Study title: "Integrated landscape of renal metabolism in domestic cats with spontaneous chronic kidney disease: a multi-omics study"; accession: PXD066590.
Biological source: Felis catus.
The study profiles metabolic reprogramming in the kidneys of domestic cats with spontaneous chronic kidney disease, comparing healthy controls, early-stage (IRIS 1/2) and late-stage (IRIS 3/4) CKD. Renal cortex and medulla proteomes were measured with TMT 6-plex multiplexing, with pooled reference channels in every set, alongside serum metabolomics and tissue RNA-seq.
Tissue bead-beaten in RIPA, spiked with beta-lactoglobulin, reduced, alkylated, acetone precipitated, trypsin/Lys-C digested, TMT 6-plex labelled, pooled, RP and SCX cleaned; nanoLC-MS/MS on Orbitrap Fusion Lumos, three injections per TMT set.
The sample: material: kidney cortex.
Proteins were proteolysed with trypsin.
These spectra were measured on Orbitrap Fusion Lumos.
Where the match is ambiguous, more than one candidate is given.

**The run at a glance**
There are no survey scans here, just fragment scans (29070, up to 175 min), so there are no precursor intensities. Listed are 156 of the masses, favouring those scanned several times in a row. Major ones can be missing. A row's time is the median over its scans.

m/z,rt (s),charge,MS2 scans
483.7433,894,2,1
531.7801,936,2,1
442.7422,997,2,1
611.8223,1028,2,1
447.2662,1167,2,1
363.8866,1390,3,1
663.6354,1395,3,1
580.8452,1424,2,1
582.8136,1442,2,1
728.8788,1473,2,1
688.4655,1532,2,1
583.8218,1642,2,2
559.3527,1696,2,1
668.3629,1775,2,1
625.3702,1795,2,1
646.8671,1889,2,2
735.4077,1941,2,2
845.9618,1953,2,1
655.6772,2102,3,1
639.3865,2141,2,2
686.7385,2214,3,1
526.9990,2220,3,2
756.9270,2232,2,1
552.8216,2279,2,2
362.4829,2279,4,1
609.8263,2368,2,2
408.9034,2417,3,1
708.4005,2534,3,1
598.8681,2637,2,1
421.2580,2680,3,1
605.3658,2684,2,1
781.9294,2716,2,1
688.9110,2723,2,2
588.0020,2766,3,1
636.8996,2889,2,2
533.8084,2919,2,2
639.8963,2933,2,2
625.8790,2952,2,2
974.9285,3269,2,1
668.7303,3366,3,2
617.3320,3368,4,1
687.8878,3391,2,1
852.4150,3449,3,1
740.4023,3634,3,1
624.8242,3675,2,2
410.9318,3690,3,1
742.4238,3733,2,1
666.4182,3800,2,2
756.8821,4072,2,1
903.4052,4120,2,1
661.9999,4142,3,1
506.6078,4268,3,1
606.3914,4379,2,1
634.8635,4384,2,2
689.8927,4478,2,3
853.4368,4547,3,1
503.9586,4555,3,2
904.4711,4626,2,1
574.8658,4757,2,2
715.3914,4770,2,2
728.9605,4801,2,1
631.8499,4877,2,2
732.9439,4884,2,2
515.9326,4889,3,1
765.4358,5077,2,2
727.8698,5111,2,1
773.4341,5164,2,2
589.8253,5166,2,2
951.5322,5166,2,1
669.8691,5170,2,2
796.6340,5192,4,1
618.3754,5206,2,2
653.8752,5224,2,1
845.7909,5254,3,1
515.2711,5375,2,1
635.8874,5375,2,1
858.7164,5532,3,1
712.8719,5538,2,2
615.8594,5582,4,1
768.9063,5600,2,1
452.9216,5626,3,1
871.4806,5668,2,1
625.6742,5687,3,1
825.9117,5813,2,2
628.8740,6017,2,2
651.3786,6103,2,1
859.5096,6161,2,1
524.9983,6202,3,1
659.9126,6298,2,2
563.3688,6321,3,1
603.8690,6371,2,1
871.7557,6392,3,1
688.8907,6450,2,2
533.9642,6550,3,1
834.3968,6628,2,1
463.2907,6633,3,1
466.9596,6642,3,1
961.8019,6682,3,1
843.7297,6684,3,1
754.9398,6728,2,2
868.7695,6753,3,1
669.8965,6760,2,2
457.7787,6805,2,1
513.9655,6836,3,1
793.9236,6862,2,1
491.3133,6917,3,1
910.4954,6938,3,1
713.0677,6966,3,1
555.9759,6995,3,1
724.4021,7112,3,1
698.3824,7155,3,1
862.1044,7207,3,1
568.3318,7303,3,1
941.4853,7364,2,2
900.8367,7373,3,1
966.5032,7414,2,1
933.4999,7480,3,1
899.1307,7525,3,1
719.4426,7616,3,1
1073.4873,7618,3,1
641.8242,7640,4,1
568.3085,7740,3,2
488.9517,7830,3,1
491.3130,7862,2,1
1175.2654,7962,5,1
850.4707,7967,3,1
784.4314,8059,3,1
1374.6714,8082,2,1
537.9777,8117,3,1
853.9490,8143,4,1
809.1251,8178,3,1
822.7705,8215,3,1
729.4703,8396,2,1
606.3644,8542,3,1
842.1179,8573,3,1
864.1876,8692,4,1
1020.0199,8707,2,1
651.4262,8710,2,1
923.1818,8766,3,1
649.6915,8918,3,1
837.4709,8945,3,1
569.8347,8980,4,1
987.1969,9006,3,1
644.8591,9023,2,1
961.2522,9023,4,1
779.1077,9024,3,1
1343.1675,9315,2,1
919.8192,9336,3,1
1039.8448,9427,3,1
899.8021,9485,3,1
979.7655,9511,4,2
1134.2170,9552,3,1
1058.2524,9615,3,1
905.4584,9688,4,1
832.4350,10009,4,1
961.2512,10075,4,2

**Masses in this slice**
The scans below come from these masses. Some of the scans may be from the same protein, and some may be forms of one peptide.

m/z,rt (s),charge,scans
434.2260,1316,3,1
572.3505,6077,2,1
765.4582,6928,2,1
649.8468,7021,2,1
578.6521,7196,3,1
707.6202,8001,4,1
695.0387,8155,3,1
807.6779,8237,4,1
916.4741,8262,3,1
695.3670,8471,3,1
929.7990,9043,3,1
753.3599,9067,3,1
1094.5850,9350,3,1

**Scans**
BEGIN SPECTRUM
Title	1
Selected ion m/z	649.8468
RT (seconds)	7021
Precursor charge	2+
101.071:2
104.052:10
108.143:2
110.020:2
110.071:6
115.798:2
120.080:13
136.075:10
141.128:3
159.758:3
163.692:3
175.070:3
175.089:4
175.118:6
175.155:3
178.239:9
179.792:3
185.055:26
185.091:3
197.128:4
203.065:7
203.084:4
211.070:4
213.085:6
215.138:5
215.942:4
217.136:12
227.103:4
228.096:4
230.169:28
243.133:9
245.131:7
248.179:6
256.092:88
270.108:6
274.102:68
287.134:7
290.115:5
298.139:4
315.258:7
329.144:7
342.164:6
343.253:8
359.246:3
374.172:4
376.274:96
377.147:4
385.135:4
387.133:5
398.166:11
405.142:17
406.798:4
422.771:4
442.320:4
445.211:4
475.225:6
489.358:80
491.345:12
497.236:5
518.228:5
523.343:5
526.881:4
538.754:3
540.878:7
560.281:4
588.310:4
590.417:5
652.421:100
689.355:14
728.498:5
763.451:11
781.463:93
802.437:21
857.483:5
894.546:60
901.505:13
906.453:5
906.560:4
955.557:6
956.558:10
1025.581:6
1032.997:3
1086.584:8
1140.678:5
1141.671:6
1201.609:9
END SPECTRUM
Fragment assignments:
376.274	y1
489.358	y2
652.421	y3
781.463	y4
894.546	y5
1025.581	y6
203.065	b2
274.102	b3
405.142	b4
518.228	b5
359.246	y1-17
763.451	y4-18
185.055	b2-18
256.092	b3-18
387.133	b4-18
175.070	a2
377.147	a4
175.089	int AM-28
203.084	int AM
215.138	int LE-28
217.136	int ML-28
243.133	int LE
245.131	int ML
290.115	int SAM
374.172	int MLE
445.211	int AMLE
104.052	Imm-M
136.075	Imm-Y
230.169	tag ion
Proposed sequence: DSAMLEYLK(tmt)
Chance of being right: 99%
Other possibilities: none in contention
Source protein: FERM domain-containing protein (EZR, A0ABI7YBG6)

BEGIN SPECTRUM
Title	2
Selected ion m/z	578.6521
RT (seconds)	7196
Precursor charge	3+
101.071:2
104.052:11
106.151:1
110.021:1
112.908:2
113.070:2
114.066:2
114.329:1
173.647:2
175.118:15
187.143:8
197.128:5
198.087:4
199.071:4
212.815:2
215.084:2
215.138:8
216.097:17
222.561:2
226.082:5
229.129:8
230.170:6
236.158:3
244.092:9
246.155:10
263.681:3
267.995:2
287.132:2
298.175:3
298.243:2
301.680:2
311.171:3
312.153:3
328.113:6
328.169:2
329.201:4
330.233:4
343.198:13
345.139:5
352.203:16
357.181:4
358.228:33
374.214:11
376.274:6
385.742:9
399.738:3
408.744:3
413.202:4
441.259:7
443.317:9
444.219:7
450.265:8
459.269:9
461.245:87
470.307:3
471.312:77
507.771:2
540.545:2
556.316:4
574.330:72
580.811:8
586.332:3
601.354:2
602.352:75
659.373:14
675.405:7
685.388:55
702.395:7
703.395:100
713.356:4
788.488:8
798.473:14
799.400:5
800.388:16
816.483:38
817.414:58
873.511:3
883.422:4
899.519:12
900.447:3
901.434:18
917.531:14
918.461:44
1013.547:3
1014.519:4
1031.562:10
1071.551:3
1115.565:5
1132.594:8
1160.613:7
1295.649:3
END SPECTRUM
Fragment assignments:
175.118	y1
246.155	y2
374.214	y3
461.245	y4
574.330	y5
817.414	y7
918.461	y8
1132.594	y10
358.228	b1
471.312	b2
602.352	b3
703.395	b4
816.483	b5
917.531	b6
1160.613	b8
229.129	y2-17
444.219	y4-17
556.316	y5-18
799.400	y7-18
800.388	y7-17
900.447	y8-18
901.434	y8-17
1014.519	y9-17
1115.565	y10-17
685.388	b4-18
798.473	b5-18
899.519	b6-18
330.233	a1
443.317	a2
675.405	a4
788.488	a5
187.143	int TL-28
197.128	int TL-18
198.087	int TN-18
215.138	int TL
216.097	int TN
226.082	int NE-18
244.092	int NE
287.132	int SQA
345.139	int TNE
101.071	Imm-Q
104.052	Imm-M
230.170	tag ion
Proposed sequence: (tmt)-QLMTLTNELSQAR
Chance of being right: 99%
Other possibilities: none in contention
Source protein: FERM domain-containing protein (EZR, A0ABI7YBG6)

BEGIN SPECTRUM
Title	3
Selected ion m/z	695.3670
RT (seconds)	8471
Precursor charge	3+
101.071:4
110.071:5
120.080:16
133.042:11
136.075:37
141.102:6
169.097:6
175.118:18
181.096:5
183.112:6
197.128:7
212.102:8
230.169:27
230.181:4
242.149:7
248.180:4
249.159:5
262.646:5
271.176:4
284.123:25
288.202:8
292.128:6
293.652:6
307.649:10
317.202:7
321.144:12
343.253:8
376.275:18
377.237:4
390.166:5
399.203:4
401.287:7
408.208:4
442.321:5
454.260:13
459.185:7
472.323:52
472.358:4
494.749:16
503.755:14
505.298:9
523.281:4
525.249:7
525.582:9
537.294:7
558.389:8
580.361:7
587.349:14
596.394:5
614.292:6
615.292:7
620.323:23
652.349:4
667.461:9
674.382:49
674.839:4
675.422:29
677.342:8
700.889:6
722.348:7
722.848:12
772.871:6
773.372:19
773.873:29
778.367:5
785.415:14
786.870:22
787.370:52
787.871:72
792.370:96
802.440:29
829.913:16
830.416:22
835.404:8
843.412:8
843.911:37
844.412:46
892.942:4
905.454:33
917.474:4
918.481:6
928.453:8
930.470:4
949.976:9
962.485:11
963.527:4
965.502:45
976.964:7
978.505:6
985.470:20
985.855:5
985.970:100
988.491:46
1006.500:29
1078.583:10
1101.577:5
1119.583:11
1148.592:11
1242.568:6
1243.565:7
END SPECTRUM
Fragment assignments:
175.118	y1
288.202	y2
401.287	y3
472.323	y4
587.349	y5
674.382	y6
802.440	y7
965.502	y8
1078.583	y9
377.237	b1
505.298	b2
620.323	b3
677.342	b4
792.370	b5
905.454	b6
1006.500	b7
1119.583	b8
271.176	y2-17
785.415	y7-17
988.491	b7-18
1101.577	b8-18
978.505	a7
101.071	Imm-Q
120.080	Imm-F
136.075	Imm-Y
230.169	tag ion
Proposed sequence: (tmt)-FQDGDLTLYQSN(deam)AILR
Chance of being right: 99%
Other possibilities: none in contention
Source protein: glutathione transferase (GSTP1, A0ABI7Z468)

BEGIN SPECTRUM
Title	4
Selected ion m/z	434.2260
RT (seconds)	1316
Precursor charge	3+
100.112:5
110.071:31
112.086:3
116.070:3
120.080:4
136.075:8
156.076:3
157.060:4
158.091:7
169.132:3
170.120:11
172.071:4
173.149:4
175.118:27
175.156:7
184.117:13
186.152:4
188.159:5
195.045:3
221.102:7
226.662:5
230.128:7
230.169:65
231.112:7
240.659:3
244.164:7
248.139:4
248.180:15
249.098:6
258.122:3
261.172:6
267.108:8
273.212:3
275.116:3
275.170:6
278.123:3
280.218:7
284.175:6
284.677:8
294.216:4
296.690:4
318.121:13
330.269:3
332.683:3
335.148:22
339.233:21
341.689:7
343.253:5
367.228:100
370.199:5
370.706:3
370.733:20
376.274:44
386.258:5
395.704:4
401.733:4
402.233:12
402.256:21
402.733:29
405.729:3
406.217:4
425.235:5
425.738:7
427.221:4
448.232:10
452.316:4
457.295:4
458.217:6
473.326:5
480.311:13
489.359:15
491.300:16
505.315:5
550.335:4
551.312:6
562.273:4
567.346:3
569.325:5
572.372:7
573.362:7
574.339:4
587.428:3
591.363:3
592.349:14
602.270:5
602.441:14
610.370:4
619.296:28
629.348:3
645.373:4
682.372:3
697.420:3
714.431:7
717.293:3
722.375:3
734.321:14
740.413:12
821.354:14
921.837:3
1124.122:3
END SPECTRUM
Fragment assignments:
175.118	y1
335.148	y2
448.232	y3
562.273	y4
619.296	y5
734.321	y6
821.354	y7
367.228	b1
184.117	b1^2
480.311	b2
240.659	b2^2
567.346	b3
284.175	b3^2
682.372	b4
341.689	b4^2
370.199	b5^2
427.221	b6^2
158.091	y1-17
318.121	y2-17
602.270	y5-17
717.293	y6-17
275.170	b3-18^2
332.683	b4-18^2
339.233	a1
452.316	a2
110.071	Imm-H
112.086	Imm-R-17
230.169	tag ion
Proposed sequence: (tmt)-HLSDGNIC(cam)R
Chance of being right: 99%
Other possibilities: none in contention
Source protein: AB hydrolase-1 domain-containing protein (BPHL, A0ABI7ZMW6)

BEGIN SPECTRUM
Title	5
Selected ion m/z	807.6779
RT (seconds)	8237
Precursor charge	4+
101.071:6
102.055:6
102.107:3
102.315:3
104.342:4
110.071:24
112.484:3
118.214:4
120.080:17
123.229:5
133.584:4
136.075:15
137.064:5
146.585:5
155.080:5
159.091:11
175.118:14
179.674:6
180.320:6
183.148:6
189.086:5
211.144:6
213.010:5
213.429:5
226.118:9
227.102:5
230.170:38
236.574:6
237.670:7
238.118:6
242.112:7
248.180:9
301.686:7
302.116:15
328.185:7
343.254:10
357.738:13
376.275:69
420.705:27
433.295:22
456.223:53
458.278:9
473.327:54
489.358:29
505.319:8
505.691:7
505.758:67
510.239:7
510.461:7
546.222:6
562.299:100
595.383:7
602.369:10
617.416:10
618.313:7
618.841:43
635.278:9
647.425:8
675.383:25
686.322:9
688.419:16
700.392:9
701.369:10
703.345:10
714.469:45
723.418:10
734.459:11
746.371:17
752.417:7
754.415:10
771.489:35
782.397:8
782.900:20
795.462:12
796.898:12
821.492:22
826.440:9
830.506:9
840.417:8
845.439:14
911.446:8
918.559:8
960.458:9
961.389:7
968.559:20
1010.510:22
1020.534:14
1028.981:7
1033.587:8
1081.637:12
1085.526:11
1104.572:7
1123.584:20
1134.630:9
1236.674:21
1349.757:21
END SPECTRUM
Fragment assignments:
376.275	y1
489.358	y2
617.416	y3
714.469	y4
357.738	y4^2
771.489	y5
918.559	y6
1033.587	y7
1134.630	y8
703.345	b5
420.705	b6^2
911.446	b7
456.223	b7^2
1010.510	b8
505.758	b8^2
1123.584	b9
562.299	b9^2
1236.674	b10
618.841	b10^2
1349.757	b11
675.383	b11^2
752.417	b13^2
155.080	int PG
183.148	int LP-28
211.144	int LP
226.118	int PQ
302.116	int PGM(ox)
101.071	Imm-Q
102.055	Imm-E
110.071	Imm-H
120.080	Imm-F
230.170	tag ion
Proposed sequence: (tmt)-TGEGEHAVLLLPGM(ox)LGSGETDFGPQIK(tmt)
Chance of being right: 99%
Other possibilities: none in contention
Source protein: AB hydrolase-1 domain-containing protein (BPHL, A0ABI7ZMW6)

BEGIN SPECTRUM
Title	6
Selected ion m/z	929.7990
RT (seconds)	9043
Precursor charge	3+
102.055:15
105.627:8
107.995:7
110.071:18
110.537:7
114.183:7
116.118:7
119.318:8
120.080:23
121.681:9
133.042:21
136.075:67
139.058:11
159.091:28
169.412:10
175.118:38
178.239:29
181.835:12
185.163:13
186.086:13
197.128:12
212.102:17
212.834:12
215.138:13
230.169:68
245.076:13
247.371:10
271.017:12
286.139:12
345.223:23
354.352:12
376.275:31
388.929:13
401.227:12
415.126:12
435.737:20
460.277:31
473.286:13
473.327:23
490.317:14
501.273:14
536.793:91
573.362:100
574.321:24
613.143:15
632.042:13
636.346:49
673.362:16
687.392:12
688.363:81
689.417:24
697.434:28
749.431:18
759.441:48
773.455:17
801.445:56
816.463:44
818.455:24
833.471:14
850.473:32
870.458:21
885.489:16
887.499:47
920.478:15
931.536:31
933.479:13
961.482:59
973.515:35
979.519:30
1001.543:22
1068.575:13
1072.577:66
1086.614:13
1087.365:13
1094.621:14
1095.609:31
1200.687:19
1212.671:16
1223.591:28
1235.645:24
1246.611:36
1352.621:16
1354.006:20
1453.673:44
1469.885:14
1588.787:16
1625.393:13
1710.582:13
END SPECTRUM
Fragment assignments:
175.118	y1
345.223	y3
473.286	y4
636.346	y5
749.431	y6
850.473	y7
979.519	y8
1223.591	y10
1352.621	y11
1453.673	y12
460.277	b2
573.362	b3
759.441	b4
816.463	b5
887.499	b6
1001.543	b7
1072.577	b8
1235.645	b9
102.055	Imm-E
136.075	Imm-Y
159.091	Imm-W
230.169	tag ion
Proposed sequence: (tmt)-MVIWGANAYVTEEDETIYQGIR
Chance of being right: 99%
Other possibilities: none in contention
Source protein: AB hydrolase-1 domain-containing protein (BPHL, A0ABI7ZMW6)

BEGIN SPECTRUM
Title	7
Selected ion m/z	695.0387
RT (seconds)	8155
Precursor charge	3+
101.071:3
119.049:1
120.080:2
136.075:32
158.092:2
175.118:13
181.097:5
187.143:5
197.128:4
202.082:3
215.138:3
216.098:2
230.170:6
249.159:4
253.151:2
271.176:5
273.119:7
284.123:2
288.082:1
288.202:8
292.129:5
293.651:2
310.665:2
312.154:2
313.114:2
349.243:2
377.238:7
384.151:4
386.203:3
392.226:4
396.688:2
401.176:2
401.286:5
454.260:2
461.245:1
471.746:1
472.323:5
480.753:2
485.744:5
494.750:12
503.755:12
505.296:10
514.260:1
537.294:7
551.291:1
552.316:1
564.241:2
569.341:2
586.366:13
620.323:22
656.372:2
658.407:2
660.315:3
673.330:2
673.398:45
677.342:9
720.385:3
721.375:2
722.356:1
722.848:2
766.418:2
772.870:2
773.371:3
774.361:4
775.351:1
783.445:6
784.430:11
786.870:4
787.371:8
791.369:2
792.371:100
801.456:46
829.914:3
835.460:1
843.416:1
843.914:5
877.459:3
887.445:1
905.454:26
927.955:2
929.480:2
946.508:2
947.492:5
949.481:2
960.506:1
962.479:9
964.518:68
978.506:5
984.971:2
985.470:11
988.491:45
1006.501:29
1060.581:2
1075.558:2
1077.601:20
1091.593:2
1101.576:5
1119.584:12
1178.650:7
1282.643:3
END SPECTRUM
Compared with scan 3, this peptide measures about 0.98 Da lighter. Shared peaks include scan 3's b5, b6, b7, b8, y1, y2, y3 and y4. Moved by the same mass: that scan's y5 to 586.366, y6 to 673.398, y7 to 801.456, y8 to 964.518, y9 to 1077.601.
Fragment assignments:
175.118	y1
288.202	y2
401.286	y3
472.323	y4
586.366	y5
673.398	y6
801.456	y7
964.518	y8
1077.601	y9
1178.650	y10
377.238	b1
505.296	b2
620.323	b3
677.342	b4
792.371	b5
905.454	b6
1006.501	b7
1119.584	b8
1282.643	b9
158.092	y1-17
271.176	y2-17
569.341	y5-17
656.372	y6-17
783.445	y7-18
784.430	y7-17
392.226	y7-18^2
946.508	y8-18
947.492	y8-17
1060.581	y9-17
660.315	b4-17
774.361	b5-18
775.351	b5-17
887.445	b6-18
988.491	b7-18
1101.576	b8-18
349.243	a1
877.459	a6
978.506	a7
1091.593	a8
187.143	int LT-28
197.128	int LT-18
202.082	int SN
215.138	int LT
216.098	int QS
273.119	int SNA
288.082	int DGD
292.129	int YQ
386.203	int SNAI
401.176	int QSNA
101.071	Imm-Q
120.080	Imm-F
136.075	Imm-Y
230.170	tag ion
Proposed sequence: (tmt)-FQDGDLTLYQSNAILR
Chance of being right: 99%
Other possibilities: none in contention
Source protein: glutathione transferase (GSTP1, A0ABI7Z468)

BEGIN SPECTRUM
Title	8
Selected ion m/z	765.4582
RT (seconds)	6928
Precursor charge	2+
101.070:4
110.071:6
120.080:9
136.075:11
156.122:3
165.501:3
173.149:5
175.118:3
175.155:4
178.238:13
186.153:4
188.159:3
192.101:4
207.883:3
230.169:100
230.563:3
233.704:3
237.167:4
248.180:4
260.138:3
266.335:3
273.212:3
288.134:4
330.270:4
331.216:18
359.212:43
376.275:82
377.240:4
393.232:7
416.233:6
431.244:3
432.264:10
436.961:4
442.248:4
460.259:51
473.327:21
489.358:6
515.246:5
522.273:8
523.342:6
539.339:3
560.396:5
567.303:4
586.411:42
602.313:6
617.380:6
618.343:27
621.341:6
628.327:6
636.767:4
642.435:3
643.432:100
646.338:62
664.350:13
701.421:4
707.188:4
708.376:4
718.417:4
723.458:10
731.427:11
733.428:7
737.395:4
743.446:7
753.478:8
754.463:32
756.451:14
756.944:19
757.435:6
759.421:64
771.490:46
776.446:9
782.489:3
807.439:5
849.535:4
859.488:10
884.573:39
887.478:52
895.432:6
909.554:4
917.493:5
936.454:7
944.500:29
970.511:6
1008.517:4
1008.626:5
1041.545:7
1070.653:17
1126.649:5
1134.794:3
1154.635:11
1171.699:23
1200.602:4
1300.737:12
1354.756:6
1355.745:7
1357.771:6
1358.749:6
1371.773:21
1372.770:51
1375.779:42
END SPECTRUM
Fragment assignments:
376.275	y1
489.358	y2
586.411	y3
643.432	y4
771.490	y5
884.573	y6
1070.653	y7
1171.699	y8
359.212	b1
460.259	b2
646.338	b3
759.421	b4
887.478	b5
944.500	b6
1041.545	b7
1154.635	b8
754.463	y5-17
442.248	b2-18
628.327	b3-18
331.216	a1
432.264	a2
618.343	a3
731.427	a4
859.488	a5
1126.649	a8
756.451	p-18^2
756.944	p-17^2
260.138	int TW-28
288.134	int TW
101.070	Imm-Q
230.169	tag ion
Proposed sequence: (tmt)-ETWLQGPLK(tmt)
Chance of being right: 99%
Other possibilities: none in contention
Source protein: glutathione transferase (GSTP1, A0ABI7Z468)

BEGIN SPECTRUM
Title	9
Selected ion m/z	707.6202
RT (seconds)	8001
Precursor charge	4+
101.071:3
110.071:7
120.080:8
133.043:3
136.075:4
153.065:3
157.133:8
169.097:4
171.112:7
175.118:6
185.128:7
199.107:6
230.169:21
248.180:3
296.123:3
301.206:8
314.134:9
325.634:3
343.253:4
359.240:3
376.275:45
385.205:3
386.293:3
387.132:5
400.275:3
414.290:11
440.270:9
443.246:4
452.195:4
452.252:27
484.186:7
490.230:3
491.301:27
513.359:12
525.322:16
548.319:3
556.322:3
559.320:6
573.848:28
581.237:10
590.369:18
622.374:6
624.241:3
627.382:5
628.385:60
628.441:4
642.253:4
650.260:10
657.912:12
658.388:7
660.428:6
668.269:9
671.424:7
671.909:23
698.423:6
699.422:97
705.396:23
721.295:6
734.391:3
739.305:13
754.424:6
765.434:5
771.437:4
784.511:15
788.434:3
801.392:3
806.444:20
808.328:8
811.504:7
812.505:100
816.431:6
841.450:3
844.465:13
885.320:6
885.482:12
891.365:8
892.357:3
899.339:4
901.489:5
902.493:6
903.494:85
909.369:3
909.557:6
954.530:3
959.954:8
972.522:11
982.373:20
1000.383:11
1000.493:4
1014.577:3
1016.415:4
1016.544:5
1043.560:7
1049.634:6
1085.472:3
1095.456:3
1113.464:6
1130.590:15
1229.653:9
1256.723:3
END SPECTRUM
Fragment assignments:
376.275	y1
491.301	y2
590.369	y3
705.396	y4
806.444	y5
903.494	y6
452.252	y6^2
559.320	y8^2
959.954	y15^2
301.206	b1
414.290	b2
513.359	b3
628.385	b4
699.422	b5
812.505	b6
909.557	b7
788.434	y5-18
885.482	y6-18
443.246	y6-18^2
386.293	a2
671.424	a5
784.511	a6
157.133	int AL-28
171.112	int PT-28
185.128	int AL
199.107	int PT
296.123	int PTD-18
314.134	int PTD
387.132	int PC(cam)E
452.195	int PPPC(cam)
484.186	int PPC(cam)E
581.237	int PPPC(cam)E
642.253	int PPC(cam)ESA
668.269	int PPPC(cam)ES
133.043	Imm-C(cam)
230.169	tag ion
Proposed sequence: (tmt)-AIVDALPPPC(cam)ESAC(cam)TIPTDVDK(tmt)
Chance of being right: 99%
Other possibilities: none in contention
Source protein: inorganic diphosphatase (PPA1, A0ABI7YW96)

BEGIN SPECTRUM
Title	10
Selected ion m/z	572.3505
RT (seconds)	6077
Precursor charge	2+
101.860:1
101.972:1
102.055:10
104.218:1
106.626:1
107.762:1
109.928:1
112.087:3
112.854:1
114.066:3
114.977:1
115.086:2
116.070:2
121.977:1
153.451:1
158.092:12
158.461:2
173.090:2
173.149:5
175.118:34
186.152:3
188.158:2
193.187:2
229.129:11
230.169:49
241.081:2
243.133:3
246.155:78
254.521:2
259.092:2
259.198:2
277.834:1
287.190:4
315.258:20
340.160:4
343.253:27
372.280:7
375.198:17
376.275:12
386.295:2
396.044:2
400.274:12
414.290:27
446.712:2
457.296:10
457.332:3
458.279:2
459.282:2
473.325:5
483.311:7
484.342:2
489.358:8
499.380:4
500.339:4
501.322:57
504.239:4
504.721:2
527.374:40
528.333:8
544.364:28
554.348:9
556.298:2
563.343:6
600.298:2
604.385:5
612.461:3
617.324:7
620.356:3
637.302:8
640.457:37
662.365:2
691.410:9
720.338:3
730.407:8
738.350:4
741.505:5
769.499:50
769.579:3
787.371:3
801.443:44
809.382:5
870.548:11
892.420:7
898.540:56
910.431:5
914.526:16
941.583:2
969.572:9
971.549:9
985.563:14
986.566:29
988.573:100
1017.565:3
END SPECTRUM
Fragment assignments:
175.118	y1
246.155	y2
375.198	y3
504.239	y4
617.324	y5
730.407	y6
801.443	y7
343.253	b1
414.290	b2
527.374	b3
640.457	b4
769.499	b5
898.540	b6
969.572	b7
158.092	y1-17
229.129	y2-17
600.298	y5-17
315.258	a1
386.295	a2
499.380	a3
612.461	a4
741.505	a5
870.548	a6
941.583	a7
563.343	p-18^2
241.081	int EE-18
243.133	int LE
259.092	int EE
102.055	Imm-E
112.087	Imm-R-17
230.169	tag ion
Proposed sequence: (tmt)-IALLEEAR
Chance of being right: 99%
Other possibilities: none in contention
Source protein: FERM domain-containing protein (EZR, A0ABI7YBG6)
Probably co-isolated: (tmt)-DYETATLSDIK(tmt), 3+, precursor 571.98. Ions: y1 376.275, y2 489.358, y3 604.385, b3 637.302, b4 738.350, b5 809.382, b6 910.431

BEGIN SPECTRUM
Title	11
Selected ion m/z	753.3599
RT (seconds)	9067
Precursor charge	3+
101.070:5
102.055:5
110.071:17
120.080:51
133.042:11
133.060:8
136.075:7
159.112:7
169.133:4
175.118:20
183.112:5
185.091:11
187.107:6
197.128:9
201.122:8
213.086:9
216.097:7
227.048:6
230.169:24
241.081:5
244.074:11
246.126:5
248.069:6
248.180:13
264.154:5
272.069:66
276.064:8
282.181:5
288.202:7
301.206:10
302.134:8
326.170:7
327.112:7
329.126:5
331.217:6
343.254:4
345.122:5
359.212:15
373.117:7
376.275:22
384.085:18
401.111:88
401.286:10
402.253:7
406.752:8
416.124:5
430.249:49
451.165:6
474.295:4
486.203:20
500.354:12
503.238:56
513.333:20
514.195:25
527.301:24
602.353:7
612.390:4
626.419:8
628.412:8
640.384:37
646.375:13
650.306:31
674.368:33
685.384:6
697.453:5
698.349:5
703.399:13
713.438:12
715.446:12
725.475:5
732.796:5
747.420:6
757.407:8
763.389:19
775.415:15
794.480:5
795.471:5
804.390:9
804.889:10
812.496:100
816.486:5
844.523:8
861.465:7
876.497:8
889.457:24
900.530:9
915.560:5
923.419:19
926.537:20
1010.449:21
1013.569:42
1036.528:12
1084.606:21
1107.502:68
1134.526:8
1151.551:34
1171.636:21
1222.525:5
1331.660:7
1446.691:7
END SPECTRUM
Fragment assignments:
175.118	y1
503.238	y4
650.306	y5
763.389	y6
923.419	y7
1010.449	y8
1107.502	y9
1222.525	y10
359.212	b1
430.249	b2
527.301	b3
674.368	b4
775.415	b5
889.457	b6
1036.528	b7
1151.551	b8
757.407	b5-18
1134.526	b8-17
331.217	a1
402.253	a2
646.375	a4
747.420	a5
861.465	a6
327.112	int PSC(cam)-18
329.126	int PAC(cam)
345.122	int PSC(cam)
102.055	Imm-E
120.080	Imm-F
133.042	Imm-C(cam)
230.169	tag ion
Proposed sequence: (tmt)-EAPFTNFDPSC(cam)LFPAC(cam)R
Chance of being right: 99%
Other possibilities: none in contention
Source protein: Carbonic anhydrase (CA3, A0ABI7XYG0)

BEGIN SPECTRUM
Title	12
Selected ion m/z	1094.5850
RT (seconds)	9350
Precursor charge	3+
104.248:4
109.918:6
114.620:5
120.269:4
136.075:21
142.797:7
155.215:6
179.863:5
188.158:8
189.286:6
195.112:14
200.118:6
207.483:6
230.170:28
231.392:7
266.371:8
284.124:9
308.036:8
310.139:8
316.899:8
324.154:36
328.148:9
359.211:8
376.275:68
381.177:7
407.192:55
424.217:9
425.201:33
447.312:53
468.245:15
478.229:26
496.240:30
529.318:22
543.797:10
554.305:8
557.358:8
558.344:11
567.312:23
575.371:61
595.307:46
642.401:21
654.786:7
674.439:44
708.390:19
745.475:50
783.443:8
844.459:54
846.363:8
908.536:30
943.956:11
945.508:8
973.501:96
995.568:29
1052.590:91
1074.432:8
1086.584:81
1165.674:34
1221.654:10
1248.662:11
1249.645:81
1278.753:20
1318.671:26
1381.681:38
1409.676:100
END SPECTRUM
Fragment assignments:
376.275	y1
447.312	y2
575.371	y3
674.439	y4
745.475	y5
908.536	y6
995.568	y7
1052.590	y8
1165.674	y9
1278.753	y10
359.211	b1
529.318	b3
642.401	b4
844.459	b6
973.501	b7
1086.584	b8
1249.645	b9
1409.676	b10
557.358	y3-18
558.344	y3-17
945.508	a7
1221.654	a9
1381.681	a10
195.112	int PP
310.139	int PET-18
324.154	int PPE
328.148	int PET
425.201	int PPET
496.240	int PPETA
595.307	int PPETAV
136.075	Imm-Y
230.170	tag ion
Proposed sequence: (tmt)-EGILSDEIYC(cam)PPETAVLLGSYAVQAK(tmt)
Chance of being right: 99%
Other possibilities: none in contention
Source protein: FERM domain-containing protein (EZR, A0ABI7YBG6)

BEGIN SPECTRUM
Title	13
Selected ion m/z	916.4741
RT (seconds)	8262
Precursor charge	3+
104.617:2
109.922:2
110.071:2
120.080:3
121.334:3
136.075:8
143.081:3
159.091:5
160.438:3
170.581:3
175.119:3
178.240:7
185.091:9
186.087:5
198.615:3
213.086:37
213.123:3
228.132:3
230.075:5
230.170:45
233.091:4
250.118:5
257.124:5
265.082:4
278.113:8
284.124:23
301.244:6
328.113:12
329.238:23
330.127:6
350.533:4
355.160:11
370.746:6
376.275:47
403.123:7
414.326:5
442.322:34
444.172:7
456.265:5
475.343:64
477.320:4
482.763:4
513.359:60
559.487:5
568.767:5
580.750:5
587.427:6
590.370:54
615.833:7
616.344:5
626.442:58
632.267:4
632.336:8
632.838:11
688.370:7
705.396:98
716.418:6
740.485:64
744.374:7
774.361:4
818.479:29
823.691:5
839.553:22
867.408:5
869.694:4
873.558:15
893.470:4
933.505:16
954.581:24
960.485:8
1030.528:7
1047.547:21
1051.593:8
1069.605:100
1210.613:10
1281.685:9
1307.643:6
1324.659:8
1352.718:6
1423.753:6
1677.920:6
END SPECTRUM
Fragment assignments:
376.275	y1
475.343	y2
590.370	y3
705.396	y4
818.479	y5
933.505	y6
1047.547	y7
1210.613	y8
1324.659	y9
329.238	b1
442.322	b2
513.359	b3
626.442	b4
740.485	b5
839.553	b6
954.581	b7
1069.605	b8
1281.685	b10
1352.718	b11
1423.753	b12
688.370	y4-17
1030.528	y7-17
1051.593	b8-18
301.244	a1
414.326	a2
143.081	int AA
185.091	int DP-28
186.087	int AN
213.086	int DP
228.132	int IN
230.075	int ND
250.118	int NY-28
257.124	int AAN
278.113	int NY
284.124	int PDA
328.113	int DDP
330.127	int VDD
355.160	int PDAA
444.172	int NVDD
632.267	int PDAANY
136.075	Imm-Y
230.170	tag ion
Proposed sequence: (tmt)-VIAINVDDPDAANYNDIN(deam)DVK(tmt)
Chance of being right: 99%
Other possibilities: none in contention
Source protein: inorganic diphosphatase (PPA1, A0ABI7YW96)

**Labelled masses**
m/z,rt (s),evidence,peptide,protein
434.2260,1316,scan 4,(tmt)-HLSDGNIC(cam)R,BPHL
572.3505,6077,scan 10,(tmt)-IALLEEAR,EZR
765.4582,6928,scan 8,(tmt)-ETWLQGPLK(tmt),GSTP1
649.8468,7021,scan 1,DSAMLEYLK(tmt),EZR
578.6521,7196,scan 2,(tmt)-QLMTLTNELSQAR,EZR
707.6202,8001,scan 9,(tmt)-AIVDALPPPC(cam)ESAC(cam)TIPTDVDK(tmt),PPA1
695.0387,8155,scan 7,(tmt)-FQDGDLTLYQSNAILR,GSTP1
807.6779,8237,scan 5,(tmt)-TGEGEHAVLLLPGM(ox)LGSGETDFGPQIK(tmt),BPHL
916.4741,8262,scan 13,(tmt)-VIAINVDDPDAANYNDIN(deam)DVK(tmt),PPA1
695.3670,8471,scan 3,(tmt)-FQDGDLTLYQSN(deam)AILR,GSTP1
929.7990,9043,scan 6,(tmt)-MVIWGANAYVTEEDETIYQGIR,BPHL
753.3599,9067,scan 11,(tmt)-EAPFTNFDPSC(cam)LFPAC(cam)R,CA3
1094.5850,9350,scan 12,(tmt)-EGILSDEIYC(cam)PPETAVLLGSYAVQAK(tmt),EZR

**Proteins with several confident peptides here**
- Scans 1, 2, 10 and 12: 4 peptides of FERM domain-containing protein (EZR, A0ABI7YBG6). These scans cover residues 108-133, 185-193, 428-435 and 530-542 of its 603 residues.
- Scans 3, 7 and 8: 2 peptides of glutathione transferase (GSTP1, A0ABI7Z468). These scans cover residues 265-273 and 284-299 of its 438 residues.
- Scans 4, 5 and 6: 3 peptides of AB hydrolase-1 domain-containing protein (BPHL, A0ABI7ZMW6). These scans cover residues 56-82, 159-180 and 218-226 of its 291 residues.
- Scans 9 and 13: 2 peptides of inorganic diphosphatase (PPA1, A0ABI7YW96). These scans cover residues 156-176 and 261-282 of its 289 residues.